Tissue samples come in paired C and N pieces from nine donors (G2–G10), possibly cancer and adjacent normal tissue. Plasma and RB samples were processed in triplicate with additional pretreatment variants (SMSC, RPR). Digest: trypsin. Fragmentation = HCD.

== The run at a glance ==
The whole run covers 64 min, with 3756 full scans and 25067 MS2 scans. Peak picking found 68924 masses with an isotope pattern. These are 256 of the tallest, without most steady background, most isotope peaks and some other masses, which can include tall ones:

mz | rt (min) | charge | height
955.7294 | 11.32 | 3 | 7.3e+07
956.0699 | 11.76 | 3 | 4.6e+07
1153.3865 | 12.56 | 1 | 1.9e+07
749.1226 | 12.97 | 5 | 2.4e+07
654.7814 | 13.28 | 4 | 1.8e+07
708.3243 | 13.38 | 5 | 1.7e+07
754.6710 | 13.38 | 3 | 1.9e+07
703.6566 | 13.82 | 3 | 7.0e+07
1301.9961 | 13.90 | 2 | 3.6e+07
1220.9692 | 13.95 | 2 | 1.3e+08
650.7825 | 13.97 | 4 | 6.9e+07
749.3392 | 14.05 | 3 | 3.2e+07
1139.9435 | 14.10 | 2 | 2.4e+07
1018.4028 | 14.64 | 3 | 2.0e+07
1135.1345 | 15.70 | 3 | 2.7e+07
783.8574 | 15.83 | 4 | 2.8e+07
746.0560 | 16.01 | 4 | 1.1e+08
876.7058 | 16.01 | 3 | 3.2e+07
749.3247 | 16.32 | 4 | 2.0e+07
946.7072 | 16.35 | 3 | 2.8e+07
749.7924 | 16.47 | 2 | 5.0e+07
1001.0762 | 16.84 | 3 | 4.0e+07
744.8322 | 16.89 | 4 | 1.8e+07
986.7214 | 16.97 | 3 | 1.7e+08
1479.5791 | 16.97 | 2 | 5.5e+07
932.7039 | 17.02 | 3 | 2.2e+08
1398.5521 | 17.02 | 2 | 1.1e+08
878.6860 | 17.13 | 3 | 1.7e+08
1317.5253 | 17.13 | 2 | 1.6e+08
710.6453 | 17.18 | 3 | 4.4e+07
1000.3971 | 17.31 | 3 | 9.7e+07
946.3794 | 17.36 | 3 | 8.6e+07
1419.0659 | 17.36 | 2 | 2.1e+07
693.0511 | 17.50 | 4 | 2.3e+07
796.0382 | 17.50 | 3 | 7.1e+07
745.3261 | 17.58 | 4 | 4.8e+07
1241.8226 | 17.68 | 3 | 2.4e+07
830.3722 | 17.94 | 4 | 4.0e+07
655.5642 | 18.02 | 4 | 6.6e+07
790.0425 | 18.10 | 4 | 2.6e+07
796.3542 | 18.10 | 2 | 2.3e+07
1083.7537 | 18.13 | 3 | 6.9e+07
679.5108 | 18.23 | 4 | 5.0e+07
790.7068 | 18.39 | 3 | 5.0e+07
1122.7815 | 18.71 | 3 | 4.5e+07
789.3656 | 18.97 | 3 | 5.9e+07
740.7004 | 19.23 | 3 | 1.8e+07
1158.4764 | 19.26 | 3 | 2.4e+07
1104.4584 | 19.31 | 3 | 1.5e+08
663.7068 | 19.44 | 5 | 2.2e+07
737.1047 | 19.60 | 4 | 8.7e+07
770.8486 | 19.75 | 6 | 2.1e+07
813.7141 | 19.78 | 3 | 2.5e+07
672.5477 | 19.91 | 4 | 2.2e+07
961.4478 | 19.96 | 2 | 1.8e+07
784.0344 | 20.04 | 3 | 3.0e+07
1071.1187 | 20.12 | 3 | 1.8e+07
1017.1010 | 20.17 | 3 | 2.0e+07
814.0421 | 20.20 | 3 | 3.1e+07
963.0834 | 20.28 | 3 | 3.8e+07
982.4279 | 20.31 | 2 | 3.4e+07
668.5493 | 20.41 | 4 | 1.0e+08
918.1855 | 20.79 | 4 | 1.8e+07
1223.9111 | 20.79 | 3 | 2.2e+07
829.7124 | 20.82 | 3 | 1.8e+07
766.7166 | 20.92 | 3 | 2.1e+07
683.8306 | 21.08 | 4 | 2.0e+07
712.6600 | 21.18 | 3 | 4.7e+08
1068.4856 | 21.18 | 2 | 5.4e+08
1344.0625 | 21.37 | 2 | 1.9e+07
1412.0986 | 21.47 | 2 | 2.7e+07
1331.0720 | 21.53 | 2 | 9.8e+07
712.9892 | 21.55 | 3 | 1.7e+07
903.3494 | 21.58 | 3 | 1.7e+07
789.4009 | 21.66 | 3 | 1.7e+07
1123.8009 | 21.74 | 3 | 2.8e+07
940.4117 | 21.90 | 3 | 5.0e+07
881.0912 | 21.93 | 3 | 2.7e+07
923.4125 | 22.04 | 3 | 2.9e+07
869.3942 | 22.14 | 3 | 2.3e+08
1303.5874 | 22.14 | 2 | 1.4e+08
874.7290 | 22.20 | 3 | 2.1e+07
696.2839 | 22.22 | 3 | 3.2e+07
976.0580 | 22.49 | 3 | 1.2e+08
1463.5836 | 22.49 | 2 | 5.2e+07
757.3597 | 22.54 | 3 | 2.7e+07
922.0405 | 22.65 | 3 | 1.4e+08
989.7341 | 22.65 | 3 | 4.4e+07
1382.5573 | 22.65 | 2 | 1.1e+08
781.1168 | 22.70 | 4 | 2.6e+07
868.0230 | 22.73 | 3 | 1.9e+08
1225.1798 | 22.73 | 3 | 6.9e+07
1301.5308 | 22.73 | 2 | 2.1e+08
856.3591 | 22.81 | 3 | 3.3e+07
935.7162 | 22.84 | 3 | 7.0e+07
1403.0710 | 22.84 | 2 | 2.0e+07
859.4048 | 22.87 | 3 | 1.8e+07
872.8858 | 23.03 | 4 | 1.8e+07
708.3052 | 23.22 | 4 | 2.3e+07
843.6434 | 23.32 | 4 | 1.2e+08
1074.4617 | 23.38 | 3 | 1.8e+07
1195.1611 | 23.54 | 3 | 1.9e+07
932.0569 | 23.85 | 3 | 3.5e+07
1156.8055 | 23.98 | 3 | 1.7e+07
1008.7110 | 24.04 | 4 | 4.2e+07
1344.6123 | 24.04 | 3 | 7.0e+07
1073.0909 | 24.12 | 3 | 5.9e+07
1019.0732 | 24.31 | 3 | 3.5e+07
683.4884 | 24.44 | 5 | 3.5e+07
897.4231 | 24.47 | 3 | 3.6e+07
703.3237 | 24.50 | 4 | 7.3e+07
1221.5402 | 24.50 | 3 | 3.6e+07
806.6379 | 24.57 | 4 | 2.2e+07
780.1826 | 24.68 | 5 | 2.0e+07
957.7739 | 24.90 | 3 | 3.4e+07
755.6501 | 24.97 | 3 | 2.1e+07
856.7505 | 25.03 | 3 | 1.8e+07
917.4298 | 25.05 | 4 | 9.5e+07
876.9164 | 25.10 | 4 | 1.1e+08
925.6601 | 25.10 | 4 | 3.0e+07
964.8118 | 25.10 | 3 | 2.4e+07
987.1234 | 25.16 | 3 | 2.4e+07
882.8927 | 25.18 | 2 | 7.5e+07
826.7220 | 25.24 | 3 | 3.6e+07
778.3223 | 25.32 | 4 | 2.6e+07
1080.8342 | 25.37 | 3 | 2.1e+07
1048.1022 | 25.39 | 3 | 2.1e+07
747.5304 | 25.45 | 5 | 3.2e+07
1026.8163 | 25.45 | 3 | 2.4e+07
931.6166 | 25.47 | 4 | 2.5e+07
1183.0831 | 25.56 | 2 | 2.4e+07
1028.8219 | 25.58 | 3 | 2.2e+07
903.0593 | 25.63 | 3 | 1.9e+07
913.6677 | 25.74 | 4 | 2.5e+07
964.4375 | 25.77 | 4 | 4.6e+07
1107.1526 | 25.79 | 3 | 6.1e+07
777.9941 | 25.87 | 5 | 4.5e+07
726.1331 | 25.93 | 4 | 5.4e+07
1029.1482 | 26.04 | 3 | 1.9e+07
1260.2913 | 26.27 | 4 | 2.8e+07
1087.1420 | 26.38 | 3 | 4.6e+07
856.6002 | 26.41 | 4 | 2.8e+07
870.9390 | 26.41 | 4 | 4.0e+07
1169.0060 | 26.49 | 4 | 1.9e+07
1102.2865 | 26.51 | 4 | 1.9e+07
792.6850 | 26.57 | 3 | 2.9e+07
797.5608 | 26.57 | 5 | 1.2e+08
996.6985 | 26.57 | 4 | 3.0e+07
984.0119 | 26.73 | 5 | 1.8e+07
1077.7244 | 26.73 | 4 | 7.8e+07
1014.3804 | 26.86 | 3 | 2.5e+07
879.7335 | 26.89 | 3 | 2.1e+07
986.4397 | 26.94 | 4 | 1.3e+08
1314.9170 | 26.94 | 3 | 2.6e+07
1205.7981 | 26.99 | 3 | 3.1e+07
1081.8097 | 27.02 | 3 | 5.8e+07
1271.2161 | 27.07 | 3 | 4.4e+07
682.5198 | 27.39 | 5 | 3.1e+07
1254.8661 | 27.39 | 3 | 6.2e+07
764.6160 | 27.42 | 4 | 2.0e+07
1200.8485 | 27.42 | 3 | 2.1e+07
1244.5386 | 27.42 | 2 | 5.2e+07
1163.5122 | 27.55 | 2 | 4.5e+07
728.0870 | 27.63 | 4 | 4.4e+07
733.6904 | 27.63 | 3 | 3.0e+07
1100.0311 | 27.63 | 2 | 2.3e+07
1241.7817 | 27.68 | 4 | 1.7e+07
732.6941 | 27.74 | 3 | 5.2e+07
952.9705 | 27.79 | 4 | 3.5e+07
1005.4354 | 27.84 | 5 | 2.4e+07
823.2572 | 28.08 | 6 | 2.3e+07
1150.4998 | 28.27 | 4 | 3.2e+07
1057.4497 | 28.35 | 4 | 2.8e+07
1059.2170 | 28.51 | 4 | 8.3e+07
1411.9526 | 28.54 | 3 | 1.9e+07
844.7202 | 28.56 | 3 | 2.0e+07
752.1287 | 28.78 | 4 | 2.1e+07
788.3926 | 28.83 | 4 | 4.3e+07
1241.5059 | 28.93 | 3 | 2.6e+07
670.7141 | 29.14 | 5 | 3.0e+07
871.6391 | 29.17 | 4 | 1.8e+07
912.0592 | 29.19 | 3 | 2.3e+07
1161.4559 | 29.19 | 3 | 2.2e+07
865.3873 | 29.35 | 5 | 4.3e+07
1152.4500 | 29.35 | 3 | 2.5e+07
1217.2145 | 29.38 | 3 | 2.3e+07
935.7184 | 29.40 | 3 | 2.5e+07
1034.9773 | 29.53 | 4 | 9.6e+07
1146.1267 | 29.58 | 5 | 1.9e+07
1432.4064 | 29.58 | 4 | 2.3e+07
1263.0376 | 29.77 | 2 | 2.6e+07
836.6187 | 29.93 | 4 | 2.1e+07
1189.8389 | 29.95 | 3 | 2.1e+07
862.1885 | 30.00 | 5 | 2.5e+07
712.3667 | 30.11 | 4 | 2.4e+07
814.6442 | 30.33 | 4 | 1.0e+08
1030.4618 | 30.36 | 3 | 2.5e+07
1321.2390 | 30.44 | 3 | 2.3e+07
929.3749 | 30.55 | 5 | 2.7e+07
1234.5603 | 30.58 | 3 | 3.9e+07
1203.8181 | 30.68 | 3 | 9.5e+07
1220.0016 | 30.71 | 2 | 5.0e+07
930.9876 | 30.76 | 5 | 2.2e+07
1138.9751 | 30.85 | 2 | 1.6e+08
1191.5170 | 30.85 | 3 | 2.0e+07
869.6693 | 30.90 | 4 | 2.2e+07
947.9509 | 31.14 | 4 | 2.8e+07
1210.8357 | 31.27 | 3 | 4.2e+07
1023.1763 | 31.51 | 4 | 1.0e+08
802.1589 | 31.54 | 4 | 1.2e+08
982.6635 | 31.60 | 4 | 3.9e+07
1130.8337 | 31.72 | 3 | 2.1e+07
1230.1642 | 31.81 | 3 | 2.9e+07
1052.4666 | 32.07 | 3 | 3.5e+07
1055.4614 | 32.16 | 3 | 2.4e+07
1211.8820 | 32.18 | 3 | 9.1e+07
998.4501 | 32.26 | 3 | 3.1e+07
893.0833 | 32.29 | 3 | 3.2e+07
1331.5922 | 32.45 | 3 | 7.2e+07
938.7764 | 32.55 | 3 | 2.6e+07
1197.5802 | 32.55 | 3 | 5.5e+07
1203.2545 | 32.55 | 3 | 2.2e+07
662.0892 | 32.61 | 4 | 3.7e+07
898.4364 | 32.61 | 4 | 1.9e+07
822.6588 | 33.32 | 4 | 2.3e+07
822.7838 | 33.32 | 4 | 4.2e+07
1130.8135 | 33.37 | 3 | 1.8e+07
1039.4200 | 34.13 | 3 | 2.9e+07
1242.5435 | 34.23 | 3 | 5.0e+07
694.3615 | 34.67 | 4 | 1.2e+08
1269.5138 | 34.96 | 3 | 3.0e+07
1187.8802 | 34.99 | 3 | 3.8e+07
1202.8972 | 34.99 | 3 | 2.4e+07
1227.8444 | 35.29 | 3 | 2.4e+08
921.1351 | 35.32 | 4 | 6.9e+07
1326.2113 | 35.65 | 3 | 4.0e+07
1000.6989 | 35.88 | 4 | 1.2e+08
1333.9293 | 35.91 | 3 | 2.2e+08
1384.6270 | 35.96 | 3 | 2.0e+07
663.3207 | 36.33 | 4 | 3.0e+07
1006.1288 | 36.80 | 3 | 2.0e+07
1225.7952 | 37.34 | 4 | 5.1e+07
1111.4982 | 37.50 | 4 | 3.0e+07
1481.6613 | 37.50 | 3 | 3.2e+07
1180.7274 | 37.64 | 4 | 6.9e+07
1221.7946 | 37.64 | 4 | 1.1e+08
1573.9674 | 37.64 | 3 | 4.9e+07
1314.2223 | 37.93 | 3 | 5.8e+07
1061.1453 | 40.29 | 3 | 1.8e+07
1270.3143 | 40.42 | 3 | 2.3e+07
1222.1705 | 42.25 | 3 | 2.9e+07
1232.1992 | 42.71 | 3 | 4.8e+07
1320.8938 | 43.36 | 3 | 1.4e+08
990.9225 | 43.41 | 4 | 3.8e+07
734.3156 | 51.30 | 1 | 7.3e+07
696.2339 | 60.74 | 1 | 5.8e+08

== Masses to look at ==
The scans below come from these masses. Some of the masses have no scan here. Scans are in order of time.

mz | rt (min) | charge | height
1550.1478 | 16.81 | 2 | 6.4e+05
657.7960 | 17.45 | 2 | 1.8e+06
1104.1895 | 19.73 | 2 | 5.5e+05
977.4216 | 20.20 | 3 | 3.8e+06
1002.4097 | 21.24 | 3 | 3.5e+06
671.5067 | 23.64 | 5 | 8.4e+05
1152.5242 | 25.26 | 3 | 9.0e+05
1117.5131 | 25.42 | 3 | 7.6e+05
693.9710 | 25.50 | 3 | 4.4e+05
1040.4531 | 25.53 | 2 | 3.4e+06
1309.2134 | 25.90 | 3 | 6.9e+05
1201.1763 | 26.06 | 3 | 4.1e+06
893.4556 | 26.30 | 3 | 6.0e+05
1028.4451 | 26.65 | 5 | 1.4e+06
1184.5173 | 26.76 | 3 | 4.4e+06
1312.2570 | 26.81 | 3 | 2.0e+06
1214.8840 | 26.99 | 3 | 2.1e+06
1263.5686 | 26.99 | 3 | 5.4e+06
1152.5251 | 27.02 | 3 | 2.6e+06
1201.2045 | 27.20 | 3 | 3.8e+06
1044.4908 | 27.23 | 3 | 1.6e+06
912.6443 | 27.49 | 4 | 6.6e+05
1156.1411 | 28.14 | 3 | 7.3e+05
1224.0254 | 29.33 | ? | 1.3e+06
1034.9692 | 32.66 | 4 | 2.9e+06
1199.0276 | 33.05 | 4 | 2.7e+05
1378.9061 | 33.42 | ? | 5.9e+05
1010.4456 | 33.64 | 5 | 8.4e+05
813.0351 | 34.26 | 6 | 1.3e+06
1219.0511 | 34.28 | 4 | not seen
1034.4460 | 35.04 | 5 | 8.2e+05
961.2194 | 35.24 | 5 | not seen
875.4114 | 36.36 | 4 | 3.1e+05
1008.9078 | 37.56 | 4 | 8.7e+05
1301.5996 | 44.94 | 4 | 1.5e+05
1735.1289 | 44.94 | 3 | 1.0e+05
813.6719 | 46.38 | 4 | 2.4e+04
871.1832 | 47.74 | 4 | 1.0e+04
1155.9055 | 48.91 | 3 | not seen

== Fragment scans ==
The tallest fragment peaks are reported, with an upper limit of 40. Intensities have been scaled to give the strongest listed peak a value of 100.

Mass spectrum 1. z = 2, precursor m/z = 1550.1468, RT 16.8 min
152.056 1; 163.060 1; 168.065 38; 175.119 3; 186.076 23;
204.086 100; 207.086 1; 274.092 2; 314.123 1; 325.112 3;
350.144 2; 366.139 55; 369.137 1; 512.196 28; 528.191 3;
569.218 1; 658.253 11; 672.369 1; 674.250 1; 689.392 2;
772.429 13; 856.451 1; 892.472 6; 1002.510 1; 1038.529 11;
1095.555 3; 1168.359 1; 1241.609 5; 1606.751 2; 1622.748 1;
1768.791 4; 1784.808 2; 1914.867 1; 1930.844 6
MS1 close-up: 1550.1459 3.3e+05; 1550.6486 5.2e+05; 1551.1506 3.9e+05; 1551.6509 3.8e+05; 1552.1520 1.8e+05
Explained peaks: none
Match: unknown

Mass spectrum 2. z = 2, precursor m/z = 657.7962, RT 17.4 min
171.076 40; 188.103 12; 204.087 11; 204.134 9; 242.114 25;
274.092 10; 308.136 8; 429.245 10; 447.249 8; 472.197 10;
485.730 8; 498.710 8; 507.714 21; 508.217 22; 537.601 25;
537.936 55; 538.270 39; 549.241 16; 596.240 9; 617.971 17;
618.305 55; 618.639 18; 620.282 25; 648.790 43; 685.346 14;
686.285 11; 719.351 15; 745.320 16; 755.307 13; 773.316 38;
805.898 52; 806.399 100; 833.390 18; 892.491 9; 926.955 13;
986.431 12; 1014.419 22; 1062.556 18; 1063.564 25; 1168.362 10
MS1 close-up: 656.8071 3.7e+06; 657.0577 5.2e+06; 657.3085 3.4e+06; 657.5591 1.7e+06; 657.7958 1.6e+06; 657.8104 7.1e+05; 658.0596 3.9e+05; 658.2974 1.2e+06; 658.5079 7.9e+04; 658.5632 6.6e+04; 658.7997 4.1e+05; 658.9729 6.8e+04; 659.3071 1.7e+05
Explained peaks:
y7	620.282
y8	719.351
y9	833.390
y10++	485.730
b5	596.240
prec-H2O++	648.790
Match: ENTHNVGAGGC(cam)AK, good

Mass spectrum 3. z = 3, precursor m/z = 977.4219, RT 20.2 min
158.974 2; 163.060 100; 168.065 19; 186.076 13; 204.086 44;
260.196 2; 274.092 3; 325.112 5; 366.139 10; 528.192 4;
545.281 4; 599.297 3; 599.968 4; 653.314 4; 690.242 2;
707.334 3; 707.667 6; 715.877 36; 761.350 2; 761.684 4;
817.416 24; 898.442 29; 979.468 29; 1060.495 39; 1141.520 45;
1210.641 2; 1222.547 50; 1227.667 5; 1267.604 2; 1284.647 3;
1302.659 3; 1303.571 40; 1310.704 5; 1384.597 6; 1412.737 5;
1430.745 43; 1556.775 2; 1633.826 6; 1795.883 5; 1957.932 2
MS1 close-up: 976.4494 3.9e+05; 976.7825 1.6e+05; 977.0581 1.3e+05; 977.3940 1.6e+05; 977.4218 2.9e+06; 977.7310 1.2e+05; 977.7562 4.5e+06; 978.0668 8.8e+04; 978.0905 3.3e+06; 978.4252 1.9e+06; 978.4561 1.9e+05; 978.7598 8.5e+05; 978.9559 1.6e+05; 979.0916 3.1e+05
Explained peaks: none
Match: unknown

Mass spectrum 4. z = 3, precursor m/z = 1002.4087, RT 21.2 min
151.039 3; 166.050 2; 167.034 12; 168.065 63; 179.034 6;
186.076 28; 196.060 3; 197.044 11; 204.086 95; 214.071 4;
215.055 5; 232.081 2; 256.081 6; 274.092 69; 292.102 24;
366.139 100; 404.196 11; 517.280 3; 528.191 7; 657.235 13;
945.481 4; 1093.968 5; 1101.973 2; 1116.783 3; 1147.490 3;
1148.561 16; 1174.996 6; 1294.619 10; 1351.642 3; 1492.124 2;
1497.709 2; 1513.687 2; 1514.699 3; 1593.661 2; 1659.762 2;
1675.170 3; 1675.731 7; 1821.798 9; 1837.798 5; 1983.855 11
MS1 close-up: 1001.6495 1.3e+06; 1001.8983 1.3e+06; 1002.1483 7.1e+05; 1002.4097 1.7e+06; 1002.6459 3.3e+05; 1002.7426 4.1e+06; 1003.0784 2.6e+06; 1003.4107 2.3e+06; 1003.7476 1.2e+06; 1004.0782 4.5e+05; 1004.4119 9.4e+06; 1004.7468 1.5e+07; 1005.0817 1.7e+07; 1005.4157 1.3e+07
Explained peaks:
y3	404.196
y4	517.280
oxonium HexNAc-2H2O	168.065
oxonium HexNAc-H2O	186.076
oxonium HexNAc	204.086
oxonium NeuAc-H2O	274.092
oxonium NeuAc	292.102
oxonium HexHexNAc	366.139
oxonium Hex2HexNAc	528.191
oxonium HexHexNAcNeuAc	657.235
Y0	945.481
Y1	1148.561
Y1+Fuc	1294.619
Y2	1351.642
Y2+Fuc	1497.709
Y3	1513.687
Y4	1675.731
Y5	1837.798
Y3 13C	1514.699
Match: GGN(HexNAc4Hex5Fuc1NeuAc1)VTLPC(cam)K, good

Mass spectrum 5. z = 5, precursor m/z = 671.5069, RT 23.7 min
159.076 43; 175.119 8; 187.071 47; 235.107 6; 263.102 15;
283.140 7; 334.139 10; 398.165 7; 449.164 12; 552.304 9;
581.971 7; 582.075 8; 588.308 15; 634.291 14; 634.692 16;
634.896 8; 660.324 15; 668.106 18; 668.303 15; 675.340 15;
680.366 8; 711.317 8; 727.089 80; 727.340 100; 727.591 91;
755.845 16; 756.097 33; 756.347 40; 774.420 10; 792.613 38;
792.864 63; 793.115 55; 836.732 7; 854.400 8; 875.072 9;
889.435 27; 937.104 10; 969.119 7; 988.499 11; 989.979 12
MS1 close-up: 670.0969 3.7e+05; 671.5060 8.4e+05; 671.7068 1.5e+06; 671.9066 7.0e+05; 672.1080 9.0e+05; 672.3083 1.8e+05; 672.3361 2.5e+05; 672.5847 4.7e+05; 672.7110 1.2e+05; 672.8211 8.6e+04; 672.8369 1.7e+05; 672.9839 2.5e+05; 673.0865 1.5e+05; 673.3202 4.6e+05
Explained peaks:
y1	175.119
y5	588.308
y6	675.340
y8	889.435
y9	988.499
y18++	989.979
y18+++	660.324
y22+++	836.732
y23+++	875.072
y26+++	969.119
y28^5	634.291
b2	187.071
b3	334.139
b4	449.164
a2	159.076
prec-NH3^5	668.106
int PGQ	283.140
int DPGQ	398.165
prec-NH3^5 13C	668.303
Match: GEFDPGQDTYQHPPKDSSGQH(cam)VDVSPTSQR, speculative; GEFDPGQDTYQHPPK(cam)DSSGQHVDVSPTSQR, speculative
The peaks do not settle the modification site.

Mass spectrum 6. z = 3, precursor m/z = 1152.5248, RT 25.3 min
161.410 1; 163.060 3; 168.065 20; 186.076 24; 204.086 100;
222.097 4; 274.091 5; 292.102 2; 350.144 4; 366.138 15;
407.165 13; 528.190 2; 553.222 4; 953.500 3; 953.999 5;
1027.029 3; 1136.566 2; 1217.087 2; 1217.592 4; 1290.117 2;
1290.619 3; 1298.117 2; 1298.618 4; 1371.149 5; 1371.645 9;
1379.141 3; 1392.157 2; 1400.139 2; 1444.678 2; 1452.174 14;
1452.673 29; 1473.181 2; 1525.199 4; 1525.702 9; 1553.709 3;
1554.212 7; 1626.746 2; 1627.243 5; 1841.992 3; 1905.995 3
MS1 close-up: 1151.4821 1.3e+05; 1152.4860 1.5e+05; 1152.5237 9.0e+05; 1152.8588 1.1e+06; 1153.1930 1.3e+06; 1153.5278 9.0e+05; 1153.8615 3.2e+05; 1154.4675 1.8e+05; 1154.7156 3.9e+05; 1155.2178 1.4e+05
Explained peaks: none
Match: unidentified

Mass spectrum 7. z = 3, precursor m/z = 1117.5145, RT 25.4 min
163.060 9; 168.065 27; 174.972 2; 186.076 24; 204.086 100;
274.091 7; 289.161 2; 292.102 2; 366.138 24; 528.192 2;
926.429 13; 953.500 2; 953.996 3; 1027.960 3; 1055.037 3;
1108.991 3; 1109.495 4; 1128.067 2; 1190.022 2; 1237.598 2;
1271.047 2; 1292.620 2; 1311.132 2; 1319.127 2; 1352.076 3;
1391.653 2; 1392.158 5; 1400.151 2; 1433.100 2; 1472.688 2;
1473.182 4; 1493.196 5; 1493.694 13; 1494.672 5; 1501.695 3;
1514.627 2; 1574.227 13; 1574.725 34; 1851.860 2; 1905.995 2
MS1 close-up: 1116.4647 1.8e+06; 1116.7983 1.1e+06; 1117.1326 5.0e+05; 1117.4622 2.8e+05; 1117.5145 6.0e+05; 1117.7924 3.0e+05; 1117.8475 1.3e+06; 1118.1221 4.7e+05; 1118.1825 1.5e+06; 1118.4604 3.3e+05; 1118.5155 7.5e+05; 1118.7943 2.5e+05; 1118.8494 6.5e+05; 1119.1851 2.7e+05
Explained peaks: none
Match: no peptide assigned

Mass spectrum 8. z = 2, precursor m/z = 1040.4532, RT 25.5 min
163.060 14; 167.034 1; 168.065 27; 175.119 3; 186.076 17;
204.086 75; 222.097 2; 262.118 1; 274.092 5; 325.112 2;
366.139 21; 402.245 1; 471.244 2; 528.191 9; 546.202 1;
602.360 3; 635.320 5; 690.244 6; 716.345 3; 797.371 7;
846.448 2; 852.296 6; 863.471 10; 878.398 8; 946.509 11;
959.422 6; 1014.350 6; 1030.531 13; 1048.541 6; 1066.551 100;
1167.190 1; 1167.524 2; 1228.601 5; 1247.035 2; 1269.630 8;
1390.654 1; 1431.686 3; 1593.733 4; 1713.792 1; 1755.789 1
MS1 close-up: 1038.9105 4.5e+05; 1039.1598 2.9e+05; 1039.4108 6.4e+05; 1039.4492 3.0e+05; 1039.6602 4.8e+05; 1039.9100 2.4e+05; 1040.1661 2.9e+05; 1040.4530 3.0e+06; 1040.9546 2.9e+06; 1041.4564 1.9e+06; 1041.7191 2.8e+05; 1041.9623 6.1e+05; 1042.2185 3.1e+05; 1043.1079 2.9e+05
Explained peaks:
y1	175.119
y3	402.245
y5	602.360
b2	262.118
oxonium HexNAc-2H2O	168.065
oxonium HexNAc-H2O	186.076
oxonium HexNAc	204.086
oxonium HexHexNAc	366.139
oxonium Hex2HexNAc	528.191
Y2++	635.320
Y3++	716.345
Y4++	797.371
Y0	863.471
Y5++	878.398
Y1	1066.551
Y2	1269.630
Y3	1431.686
Y4	1593.733
Y5	1755.789
Match: NFSIQVR carrying about 1216 Da of N-glycan of unsettled composition, good

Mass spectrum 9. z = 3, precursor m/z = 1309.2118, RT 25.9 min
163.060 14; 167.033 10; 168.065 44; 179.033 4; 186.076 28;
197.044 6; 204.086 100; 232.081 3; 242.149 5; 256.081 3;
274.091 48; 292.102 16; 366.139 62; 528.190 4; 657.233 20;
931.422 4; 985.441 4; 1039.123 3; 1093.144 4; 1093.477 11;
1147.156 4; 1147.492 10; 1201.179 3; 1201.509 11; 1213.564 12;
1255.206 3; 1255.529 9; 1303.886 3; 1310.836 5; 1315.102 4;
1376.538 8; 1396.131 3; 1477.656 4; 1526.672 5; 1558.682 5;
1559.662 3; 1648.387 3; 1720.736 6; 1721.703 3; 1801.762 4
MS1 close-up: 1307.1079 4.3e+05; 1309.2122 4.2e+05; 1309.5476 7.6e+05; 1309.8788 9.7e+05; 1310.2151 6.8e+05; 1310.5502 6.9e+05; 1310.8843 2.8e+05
Explained peaks: none
Match: unassigned

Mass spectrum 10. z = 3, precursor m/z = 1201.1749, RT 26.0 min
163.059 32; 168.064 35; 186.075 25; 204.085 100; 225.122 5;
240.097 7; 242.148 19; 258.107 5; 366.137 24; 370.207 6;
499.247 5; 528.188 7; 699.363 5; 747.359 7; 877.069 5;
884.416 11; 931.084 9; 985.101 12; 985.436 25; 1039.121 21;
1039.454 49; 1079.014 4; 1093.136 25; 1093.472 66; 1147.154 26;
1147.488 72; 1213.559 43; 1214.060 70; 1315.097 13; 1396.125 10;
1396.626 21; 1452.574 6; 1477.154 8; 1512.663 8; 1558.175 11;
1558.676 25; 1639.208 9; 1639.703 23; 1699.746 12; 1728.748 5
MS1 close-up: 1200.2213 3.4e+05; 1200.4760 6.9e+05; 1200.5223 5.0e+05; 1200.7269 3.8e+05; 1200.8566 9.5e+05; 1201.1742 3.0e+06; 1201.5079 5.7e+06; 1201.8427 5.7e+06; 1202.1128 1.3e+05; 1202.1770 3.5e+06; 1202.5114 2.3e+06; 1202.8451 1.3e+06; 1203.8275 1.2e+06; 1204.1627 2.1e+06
Explained peaks: none
Match: unidentified

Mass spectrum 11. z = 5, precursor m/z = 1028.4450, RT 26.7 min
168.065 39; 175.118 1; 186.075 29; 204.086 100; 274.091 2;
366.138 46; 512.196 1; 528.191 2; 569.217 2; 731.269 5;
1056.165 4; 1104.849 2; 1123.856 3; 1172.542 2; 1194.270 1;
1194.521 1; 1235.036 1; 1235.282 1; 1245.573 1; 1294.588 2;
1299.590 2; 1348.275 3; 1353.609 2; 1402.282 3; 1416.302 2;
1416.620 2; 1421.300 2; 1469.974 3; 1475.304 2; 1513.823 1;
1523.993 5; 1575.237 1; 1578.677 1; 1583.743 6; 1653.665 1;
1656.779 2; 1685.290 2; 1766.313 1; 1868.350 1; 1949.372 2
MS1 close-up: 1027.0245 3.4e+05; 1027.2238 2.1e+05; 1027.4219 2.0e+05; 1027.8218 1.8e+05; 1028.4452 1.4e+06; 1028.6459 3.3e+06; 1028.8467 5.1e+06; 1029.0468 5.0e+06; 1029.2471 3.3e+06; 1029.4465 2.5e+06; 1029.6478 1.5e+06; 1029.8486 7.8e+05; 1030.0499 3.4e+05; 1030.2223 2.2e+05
Explained peaks: none
Match: no confident match

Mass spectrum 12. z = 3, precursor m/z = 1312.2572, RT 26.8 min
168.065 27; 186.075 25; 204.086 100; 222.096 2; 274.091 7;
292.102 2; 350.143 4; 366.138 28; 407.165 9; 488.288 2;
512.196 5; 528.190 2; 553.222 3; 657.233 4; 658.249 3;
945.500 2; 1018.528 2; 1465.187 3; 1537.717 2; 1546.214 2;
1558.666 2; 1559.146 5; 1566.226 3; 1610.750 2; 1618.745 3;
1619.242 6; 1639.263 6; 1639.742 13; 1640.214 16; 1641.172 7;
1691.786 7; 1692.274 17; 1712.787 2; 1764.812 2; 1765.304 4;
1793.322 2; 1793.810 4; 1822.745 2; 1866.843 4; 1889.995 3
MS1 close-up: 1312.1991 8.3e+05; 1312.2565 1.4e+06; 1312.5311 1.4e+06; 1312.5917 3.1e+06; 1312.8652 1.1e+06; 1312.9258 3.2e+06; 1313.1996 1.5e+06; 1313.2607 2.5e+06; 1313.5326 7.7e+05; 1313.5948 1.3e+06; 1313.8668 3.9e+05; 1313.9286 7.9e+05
Explained peaks: none
Match: unidentified

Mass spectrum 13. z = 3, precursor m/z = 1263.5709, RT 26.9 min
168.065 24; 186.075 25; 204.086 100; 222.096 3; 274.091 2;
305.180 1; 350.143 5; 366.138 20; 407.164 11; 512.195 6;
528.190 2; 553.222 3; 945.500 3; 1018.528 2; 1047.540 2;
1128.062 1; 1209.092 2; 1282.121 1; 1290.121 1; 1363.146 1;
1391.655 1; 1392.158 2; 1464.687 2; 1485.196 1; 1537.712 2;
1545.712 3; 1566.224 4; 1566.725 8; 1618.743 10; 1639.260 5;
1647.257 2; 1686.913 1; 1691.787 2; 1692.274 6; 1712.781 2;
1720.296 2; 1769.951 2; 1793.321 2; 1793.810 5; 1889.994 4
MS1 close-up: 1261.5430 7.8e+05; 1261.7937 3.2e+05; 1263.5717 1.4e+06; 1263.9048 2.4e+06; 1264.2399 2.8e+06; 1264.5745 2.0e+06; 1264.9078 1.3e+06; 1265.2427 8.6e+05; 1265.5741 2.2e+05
Explained peaks: none
Match: unidentified

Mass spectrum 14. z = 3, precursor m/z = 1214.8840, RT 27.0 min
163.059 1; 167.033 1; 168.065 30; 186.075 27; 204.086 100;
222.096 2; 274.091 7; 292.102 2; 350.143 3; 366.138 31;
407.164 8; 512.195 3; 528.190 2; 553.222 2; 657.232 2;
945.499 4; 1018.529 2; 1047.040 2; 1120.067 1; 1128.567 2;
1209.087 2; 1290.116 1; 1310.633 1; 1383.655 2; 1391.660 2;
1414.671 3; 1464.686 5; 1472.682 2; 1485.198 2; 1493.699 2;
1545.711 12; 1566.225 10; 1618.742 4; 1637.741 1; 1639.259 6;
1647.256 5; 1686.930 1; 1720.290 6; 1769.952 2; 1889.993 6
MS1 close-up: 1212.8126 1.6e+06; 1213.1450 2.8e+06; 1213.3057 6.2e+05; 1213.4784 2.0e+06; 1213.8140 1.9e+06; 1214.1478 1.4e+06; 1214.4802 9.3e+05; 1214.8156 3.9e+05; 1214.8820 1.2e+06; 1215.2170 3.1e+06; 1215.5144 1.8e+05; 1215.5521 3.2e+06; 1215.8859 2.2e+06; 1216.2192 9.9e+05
Explained peaks: none
Match: not identified

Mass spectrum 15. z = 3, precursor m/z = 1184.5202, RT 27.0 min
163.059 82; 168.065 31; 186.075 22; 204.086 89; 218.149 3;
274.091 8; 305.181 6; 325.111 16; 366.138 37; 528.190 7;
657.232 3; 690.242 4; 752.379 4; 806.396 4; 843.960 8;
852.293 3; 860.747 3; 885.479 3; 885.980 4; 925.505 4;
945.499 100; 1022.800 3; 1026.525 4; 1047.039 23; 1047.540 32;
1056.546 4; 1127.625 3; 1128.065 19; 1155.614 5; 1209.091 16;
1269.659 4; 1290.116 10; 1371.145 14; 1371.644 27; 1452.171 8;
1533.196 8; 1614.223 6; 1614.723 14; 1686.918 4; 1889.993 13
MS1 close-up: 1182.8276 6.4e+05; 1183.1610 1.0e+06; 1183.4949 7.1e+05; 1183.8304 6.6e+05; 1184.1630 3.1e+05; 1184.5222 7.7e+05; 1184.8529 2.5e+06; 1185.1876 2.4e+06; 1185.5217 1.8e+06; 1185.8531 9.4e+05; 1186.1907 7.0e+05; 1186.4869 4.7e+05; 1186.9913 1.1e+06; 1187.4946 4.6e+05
Explained peaks:
y2	218.149
y3	305.181
b9	925.505
b10	1056.546
b11	1155.614
b12	1269.659
a11	1127.625
oxonium HexNAc-2H2O	168.065
oxonium HexNAc-H2O	186.075
oxonium HexNAc	204.086
oxonium HexHexNAc	366.138
oxonium Hex2HexNAc	528.190
Y3+++	752.379
Y4+++	806.396
Y0++	843.960
Y1++	945.499
Y2++	1047.039
Y3++	1128.065
Y4++	1209.091
Y5++	1290.116
Y0	1686.918
Y1	1889.993
Y2++ 13C	1047.540
Match: VTVRPGESVMVNISAK carrying about 1865 Da of N-glycan of unsettled composition, good

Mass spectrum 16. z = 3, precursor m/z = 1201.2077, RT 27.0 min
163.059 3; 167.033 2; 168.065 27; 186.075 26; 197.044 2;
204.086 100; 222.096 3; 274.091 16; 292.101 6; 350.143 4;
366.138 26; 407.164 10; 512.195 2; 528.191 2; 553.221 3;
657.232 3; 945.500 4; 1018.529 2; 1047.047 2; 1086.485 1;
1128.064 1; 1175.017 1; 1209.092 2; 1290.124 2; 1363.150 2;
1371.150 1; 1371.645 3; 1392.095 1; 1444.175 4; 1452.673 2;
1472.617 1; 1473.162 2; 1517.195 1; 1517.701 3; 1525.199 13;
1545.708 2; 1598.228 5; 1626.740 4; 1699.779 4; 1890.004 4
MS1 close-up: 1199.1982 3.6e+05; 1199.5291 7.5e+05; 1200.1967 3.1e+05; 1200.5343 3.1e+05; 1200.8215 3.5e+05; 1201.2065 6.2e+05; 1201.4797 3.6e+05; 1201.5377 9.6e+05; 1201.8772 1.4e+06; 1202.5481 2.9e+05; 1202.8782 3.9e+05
Explained peaks: none
Match: no peptide assigned

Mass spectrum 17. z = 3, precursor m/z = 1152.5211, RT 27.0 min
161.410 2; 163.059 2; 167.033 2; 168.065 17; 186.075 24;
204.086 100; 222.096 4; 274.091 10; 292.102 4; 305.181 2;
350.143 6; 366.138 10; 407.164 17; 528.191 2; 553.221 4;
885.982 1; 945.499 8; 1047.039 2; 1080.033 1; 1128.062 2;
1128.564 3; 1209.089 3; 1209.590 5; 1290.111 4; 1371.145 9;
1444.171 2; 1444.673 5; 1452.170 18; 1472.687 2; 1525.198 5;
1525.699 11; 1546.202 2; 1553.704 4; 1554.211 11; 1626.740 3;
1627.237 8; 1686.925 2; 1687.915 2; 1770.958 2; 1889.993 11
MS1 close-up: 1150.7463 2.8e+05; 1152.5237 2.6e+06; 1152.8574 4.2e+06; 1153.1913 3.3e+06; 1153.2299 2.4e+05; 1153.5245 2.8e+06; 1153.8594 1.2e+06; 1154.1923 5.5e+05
Explained peaks: none
Match: no peptide assigned

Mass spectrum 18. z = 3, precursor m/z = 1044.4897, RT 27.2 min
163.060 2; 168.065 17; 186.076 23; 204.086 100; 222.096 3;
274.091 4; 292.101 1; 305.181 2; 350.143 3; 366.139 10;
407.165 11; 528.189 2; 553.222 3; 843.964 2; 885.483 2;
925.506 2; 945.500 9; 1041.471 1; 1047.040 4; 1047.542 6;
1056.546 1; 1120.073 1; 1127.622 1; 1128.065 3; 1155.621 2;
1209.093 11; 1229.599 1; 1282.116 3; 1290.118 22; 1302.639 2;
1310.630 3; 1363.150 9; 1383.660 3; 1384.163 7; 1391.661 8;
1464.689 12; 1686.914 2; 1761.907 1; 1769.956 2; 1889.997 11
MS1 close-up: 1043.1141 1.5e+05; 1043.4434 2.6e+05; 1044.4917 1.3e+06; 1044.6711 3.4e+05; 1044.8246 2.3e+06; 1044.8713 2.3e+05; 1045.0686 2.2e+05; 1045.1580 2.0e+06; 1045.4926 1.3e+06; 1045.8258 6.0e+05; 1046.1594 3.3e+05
Explained peaks:
y3	305.181
b9	925.506
b10	1056.546
b11	1155.621
a11	1127.622
oxonium HexNAc-2H2O	168.065
oxonium HexNAc-H2O	186.076
oxonium HexNAc	204.086
oxonium HexHexNAc	366.139
oxonium Hex2HexNAc	528.189
Y0++	843.964
Y1++	945.500
Y2++	1047.040
Y2+Fuc++	1120.073
Y3++	1128.065
Y4++	1209.093
Y5++	1290.118
Y0	1686.914
Y1	1889.997
Y2++ 13C	1047.542
Match: VTVRPGESVMVNISAK, glycosylated (about 1445 Da of glycan, composition uncertain), good

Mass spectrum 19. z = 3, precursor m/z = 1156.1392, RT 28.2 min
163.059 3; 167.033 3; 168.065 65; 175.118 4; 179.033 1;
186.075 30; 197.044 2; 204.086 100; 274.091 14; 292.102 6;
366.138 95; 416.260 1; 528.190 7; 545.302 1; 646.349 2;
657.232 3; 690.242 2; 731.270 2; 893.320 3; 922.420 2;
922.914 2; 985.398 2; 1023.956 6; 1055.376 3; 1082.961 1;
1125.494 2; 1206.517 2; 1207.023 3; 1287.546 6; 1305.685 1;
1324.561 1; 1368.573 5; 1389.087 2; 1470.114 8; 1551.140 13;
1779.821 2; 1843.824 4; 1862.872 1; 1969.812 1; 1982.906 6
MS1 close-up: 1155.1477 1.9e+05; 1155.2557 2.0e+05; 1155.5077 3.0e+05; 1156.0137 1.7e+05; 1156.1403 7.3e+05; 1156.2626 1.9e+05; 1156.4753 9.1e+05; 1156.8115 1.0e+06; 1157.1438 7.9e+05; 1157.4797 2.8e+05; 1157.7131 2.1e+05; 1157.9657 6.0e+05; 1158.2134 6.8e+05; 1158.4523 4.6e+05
Explained peaks:
y1	175.118
y3	416.260
y4	545.302
y5	646.349
oxonium HexNAc-2H2O	168.065
oxonium HexNAc-H2O	186.075
oxonium HexNAc	204.086
oxonium HexHexNAc	366.138
oxonium Hex2HexNAc	528.190
Y0++	922.420
Y1++	1023.956
Y2++	1125.494
Y3++	1206.517
Y4++	1287.546
Y5++	1368.573
Y0	1843.824
Y0++ 13C	922.914
Y3++ 13C	1207.023
Match: GTFTDC(cam)ALANM(ox)TEQIR with an N-glycan of about 1623 Da, composition not settled, good

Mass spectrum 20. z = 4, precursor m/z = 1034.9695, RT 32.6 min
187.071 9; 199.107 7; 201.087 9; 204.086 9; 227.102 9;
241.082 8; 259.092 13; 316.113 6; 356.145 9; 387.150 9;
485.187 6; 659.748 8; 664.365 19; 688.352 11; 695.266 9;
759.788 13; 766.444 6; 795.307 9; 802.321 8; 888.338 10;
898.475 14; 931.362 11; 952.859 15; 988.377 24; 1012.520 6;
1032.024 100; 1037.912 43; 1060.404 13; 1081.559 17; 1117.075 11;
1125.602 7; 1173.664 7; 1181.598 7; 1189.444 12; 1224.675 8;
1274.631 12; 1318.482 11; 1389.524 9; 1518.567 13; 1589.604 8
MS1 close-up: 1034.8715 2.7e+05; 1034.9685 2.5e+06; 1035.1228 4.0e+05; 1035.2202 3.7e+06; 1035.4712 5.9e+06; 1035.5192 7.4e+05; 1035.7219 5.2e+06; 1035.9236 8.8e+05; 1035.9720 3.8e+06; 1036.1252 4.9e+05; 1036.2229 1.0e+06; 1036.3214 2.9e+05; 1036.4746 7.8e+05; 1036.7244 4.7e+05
Explained peaks:
y6	664.365
y8	898.475
y9	1012.520
y10	1125.602
y11	1224.675
y19++	1032.024
y19+++	688.352
y20++	1081.559
y21++	1117.075
y22++	1181.598
y24++	1274.631
b6	802.321
b7	931.362
b8	1060.404
b9	1189.444
b10	1318.482
b10++	659.748
b11	1389.524
b11++	695.266
b12	1518.567
b12++	759.788
b13	1589.604
b13++	795.307
b15++	888.338
b16++	952.859
b17++	988.377
b18++	1037.912
int GE	187.071
int PT	199.107
int EA	201.087
int PE	227.102
int EE-H2O	241.082
int EE	259.092
int GEE	316.113
int PEE	356.145
int EAGE	387.150
int PEEE	485.187
Match: REEEEEEEEEAEAGEEAVPEEEGPTVVLNPHPSLGYK, good

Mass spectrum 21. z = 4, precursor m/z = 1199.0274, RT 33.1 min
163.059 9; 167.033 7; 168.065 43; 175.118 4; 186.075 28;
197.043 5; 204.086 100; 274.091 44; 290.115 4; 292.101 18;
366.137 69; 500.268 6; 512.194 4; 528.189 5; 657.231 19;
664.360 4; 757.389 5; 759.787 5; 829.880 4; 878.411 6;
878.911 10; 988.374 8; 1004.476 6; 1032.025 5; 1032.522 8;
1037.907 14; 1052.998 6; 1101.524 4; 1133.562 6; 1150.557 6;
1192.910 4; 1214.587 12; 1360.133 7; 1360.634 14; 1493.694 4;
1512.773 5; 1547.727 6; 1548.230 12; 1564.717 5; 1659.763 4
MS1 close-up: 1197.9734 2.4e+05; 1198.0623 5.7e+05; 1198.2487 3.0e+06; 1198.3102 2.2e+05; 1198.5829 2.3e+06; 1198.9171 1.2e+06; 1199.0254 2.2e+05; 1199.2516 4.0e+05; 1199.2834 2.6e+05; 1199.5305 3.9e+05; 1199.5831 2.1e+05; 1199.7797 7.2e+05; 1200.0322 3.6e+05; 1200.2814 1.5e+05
Explained peaks: none
Match: unknown

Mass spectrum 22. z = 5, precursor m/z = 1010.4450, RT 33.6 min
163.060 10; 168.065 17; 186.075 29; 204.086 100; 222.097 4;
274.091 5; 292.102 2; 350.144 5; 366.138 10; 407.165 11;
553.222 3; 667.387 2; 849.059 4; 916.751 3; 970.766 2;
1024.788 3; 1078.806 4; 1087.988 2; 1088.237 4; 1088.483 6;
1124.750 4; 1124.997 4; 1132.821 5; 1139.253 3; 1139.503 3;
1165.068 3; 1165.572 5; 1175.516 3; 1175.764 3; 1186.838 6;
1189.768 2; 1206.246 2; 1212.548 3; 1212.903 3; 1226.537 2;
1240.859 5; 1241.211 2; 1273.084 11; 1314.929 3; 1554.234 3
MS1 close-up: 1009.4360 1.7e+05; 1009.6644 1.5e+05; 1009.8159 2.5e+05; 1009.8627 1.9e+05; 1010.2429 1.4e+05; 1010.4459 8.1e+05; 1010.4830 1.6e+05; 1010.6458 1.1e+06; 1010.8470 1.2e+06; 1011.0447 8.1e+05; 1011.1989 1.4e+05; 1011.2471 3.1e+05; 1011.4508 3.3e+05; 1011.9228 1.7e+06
Explained peaks: none
Match: no confident match

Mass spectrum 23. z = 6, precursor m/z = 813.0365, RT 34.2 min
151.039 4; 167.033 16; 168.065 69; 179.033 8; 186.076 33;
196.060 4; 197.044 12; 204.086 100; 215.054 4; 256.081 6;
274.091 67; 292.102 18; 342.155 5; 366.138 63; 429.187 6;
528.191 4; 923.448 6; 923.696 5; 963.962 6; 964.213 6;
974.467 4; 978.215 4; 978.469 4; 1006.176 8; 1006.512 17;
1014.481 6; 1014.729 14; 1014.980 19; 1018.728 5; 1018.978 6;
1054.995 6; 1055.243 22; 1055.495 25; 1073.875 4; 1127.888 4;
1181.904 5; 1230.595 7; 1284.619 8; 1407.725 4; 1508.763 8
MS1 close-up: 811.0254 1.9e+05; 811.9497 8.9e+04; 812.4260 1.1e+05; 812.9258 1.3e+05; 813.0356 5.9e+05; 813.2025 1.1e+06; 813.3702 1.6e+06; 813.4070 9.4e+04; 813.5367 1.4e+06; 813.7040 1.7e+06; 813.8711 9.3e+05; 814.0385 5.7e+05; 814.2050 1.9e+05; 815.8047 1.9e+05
Explained peaks: none
Match: no confident match

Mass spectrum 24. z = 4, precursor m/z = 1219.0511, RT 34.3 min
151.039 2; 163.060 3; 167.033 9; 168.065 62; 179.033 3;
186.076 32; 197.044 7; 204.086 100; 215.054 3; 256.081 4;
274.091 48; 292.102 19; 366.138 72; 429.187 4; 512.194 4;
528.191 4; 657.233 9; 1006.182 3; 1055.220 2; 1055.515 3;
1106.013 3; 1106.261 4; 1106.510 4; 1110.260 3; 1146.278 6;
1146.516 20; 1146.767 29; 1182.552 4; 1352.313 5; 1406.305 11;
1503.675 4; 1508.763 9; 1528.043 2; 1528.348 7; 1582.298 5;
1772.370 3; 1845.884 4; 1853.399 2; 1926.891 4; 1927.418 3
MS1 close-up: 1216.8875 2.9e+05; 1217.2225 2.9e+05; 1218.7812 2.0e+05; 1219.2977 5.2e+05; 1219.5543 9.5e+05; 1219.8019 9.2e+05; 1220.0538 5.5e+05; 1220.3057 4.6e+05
Explained peaks: none
Match: no peptide assigned

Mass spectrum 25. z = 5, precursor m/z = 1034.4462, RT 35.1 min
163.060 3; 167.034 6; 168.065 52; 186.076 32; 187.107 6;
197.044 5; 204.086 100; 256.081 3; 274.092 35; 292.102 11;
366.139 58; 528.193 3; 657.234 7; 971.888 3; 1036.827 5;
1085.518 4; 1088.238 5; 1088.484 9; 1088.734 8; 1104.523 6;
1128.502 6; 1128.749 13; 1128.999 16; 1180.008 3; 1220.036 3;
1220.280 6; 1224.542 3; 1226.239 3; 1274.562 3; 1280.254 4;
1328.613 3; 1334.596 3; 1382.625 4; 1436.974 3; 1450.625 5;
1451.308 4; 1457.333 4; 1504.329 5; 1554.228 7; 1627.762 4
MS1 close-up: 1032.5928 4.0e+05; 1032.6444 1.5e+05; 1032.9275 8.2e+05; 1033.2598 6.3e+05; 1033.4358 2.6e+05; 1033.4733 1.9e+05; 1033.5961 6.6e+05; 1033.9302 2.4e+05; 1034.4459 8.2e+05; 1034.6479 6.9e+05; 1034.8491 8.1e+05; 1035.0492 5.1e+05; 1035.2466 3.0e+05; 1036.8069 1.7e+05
Explained peaks: none
Match: no peptide assigned

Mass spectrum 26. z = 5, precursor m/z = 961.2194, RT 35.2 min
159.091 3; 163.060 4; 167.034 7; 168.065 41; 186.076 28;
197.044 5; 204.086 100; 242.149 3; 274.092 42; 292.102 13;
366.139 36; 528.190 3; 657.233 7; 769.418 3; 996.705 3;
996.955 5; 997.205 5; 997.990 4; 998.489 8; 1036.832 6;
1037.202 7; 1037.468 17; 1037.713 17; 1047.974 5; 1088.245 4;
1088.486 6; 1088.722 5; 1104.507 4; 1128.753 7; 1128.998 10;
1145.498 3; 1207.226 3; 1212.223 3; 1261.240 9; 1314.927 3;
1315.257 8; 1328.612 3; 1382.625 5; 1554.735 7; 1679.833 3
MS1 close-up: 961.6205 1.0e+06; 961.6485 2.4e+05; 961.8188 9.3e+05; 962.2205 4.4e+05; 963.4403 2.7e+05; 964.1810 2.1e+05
Explained peaks: none
Match: unassigned

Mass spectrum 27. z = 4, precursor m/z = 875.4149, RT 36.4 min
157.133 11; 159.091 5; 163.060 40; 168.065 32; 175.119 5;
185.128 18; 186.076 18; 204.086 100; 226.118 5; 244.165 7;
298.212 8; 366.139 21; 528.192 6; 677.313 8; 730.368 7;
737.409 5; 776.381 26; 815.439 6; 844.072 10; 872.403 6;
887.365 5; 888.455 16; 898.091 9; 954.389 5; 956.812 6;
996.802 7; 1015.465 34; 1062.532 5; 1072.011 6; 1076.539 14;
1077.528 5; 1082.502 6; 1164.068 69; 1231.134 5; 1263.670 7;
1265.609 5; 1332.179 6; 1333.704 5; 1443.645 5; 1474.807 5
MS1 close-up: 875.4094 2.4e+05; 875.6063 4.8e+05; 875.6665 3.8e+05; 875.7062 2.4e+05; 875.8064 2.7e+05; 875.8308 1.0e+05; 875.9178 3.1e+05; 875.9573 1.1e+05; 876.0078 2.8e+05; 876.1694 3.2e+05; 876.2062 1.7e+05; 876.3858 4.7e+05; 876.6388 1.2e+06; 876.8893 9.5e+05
Explained peaks: none
Match: none found

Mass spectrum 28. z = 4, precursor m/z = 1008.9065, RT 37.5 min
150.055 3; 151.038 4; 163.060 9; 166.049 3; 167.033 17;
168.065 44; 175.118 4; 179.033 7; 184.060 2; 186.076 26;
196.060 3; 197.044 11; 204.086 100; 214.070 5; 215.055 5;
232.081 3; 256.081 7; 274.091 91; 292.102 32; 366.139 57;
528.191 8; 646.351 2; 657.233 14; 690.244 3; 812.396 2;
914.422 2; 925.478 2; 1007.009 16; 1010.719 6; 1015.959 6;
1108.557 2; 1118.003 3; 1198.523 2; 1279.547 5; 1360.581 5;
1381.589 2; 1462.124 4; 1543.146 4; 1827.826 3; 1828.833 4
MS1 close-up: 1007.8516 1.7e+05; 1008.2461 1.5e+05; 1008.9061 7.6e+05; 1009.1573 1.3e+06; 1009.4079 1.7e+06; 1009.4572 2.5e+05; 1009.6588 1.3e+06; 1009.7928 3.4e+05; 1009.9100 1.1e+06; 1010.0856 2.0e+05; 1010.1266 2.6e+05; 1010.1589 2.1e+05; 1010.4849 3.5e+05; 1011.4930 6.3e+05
Explained peaks: none
Match: not identified

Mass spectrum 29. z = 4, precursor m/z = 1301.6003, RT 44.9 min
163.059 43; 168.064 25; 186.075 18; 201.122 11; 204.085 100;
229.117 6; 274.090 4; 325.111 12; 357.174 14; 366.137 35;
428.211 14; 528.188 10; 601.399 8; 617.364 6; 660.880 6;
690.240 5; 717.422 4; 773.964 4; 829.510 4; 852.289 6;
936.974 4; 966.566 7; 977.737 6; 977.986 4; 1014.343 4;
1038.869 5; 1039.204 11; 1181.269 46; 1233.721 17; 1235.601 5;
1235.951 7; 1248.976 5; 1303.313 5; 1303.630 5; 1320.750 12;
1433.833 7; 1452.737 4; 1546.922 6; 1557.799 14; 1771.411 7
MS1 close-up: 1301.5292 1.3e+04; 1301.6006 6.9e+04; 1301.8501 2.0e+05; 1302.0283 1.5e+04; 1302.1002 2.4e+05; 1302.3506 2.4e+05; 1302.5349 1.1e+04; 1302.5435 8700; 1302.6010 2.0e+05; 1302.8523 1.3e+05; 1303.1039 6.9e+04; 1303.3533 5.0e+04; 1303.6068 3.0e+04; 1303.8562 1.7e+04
Explained peaks:
y5	601.399
y7	829.510
y8	966.566
y11	1233.721
y11++	617.364
y12	1320.750
y12++	660.880
y13	1433.833
y13++	717.422
y14	1546.922
y14++	773.964
b2	229.117
b3	357.174
b4	428.211
b25-NH3++	1303.630
a2	201.122
oxonium HexNAc-2H2O	168.064
oxonium HexNAc-H2O	186.075
oxonium HexNAc	204.085
oxonium HexHexNAc	366.137
oxonium Hex2HexNAc	528.188
Y2++++	936.974
Y1+++	1181.269
Y1++	1771.411
Match: DLQAPLGQSFSC(cam)SNSSIILSPAVHLDLLSLR plus an N-glycan near 1865 Da; its composition is open, good

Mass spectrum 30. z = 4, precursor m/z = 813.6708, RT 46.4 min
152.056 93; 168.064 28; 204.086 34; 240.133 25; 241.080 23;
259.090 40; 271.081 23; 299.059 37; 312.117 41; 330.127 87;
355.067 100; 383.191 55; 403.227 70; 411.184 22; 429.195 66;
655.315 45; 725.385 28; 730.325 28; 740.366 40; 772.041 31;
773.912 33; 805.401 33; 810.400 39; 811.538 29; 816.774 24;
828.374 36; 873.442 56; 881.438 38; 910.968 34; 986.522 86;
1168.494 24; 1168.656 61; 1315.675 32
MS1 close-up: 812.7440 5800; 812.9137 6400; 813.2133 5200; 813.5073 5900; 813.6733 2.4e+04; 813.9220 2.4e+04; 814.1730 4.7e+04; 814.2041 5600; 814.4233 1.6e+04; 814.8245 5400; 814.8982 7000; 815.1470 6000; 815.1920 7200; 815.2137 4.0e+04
Explained peaks:
y4	403.227
y8	873.442
y9	986.522
y12	1315.675
b2	259.090
b3	330.127
b4	429.195
b2-H2O	241.080
b3-H2O	312.117
b4-H2O	411.184
Match: EEAVPEASPVTQAGASVITVETVIQENVGAQK, tentative

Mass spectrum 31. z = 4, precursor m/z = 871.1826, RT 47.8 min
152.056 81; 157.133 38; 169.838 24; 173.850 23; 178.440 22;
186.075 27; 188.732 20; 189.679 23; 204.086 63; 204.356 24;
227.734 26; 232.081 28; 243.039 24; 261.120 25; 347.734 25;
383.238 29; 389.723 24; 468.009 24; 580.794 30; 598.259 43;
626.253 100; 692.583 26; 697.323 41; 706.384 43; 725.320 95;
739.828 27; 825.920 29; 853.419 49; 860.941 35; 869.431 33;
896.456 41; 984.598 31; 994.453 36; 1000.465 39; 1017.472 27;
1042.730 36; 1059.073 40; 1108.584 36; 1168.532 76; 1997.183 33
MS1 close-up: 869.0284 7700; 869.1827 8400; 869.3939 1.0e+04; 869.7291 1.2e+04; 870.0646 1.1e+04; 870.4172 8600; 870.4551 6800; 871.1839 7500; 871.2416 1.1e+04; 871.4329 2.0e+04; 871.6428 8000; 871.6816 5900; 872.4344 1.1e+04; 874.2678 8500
Explained peaks:
y11++	580.794
y17++	860.941
y18++	896.456
y21++	1059.073
y21+++	706.384
y22++	1108.584
Match: NM(ox)ITGTSQADC(cam)AVLIVAAGVGEFEAGISKNGQTR, tentative

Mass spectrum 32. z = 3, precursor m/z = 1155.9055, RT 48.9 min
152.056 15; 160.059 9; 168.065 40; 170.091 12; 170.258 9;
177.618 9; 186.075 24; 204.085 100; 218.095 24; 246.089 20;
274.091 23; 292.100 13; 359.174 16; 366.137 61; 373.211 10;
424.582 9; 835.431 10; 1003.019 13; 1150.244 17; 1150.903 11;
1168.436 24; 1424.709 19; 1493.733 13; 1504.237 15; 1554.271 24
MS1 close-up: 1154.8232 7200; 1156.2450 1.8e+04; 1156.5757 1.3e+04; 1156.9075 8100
Explained peaks:
y14	1493.733
y28++	1424.709
y31++	1554.271
b2	246.089
b3	359.174
a2	218.095
Match: NMITGTSQADC(cam)AVLIVAAGVGEFEAGISKNGQTR, tentative

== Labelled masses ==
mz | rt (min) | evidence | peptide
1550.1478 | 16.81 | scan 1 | unassigned
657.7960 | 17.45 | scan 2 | ENTHNVGAGGC(cam)AK
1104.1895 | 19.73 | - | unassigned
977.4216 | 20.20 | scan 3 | unassigned
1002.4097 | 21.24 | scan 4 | GGN(HexNAc4Hex5Fuc1NeuAc1)VTLPC(cam)K
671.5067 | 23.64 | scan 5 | GEFDPGQDTYQHPPKDSSGQH(cam)VDVSPTSQR (only a guess)
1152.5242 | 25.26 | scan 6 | unassigned
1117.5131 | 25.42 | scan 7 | unassigned
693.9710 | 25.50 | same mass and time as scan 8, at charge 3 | NFSIQVR, glycosylated (about 1216 Da of glycan, composition uncertain)
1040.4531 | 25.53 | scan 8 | NFSIQVR carrying about 1216 Da of N-glycan of unsettled composition
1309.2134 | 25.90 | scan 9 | unassigned
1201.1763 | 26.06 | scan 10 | unassigned
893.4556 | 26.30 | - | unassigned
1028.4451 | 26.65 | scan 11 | unassigned
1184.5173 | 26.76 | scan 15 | VTVRPGESVMVNISAK plus an N-glycan near 1865 Da; its composition is open
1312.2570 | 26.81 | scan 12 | unassigned
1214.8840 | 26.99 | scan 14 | unassigned
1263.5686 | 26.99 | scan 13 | unassigned
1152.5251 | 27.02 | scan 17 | unassigned
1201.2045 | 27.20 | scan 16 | unassigned
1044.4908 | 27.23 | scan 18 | VTVRPGESVMVNISAK, glycosylated (about 1445 Da of glycan, composition uncertain)
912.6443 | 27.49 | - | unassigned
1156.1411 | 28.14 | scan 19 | GTFTDC(cam)ALANM(ox)TEQIR with an N-glycan of about 1623 Da, composition not settled
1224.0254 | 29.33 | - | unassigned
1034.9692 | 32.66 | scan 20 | REEEEEEEEEAEAGEEAVPEEEGPTVVLNPHPSLGYK
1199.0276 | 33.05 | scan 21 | unassigned
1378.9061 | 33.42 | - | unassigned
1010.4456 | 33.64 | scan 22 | unassigned
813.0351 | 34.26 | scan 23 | unassigned
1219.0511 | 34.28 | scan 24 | unassigned
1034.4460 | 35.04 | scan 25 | unassigned
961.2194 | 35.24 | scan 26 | unassigned
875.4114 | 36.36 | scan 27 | unassigned
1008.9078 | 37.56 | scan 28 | unassigned
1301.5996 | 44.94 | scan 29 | DLQAPLGQSFSC(cam)SNSSIILSPAVHLDLLSLR with an N-glycan of about 1865 Da, composition not settled
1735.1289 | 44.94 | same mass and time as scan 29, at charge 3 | DLQAPLGQSFSC(cam)SNSSIILSPAVHLDLLSLR, glycosylated (about 1865 Da of glycan, composition uncertain)
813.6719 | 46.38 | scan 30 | EEAVPEASPVTQAGASVITVETVIQENVGAQK (uncertain)
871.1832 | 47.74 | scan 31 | NM(ox)ITGTSQADC(cam)AVLIVAAGVGEFEAGISKNGQTR (uncertain)
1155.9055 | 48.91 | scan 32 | NMITGTSQADC(cam)AVLIVAAGVGEFEAGISKNGQTR (uncertain)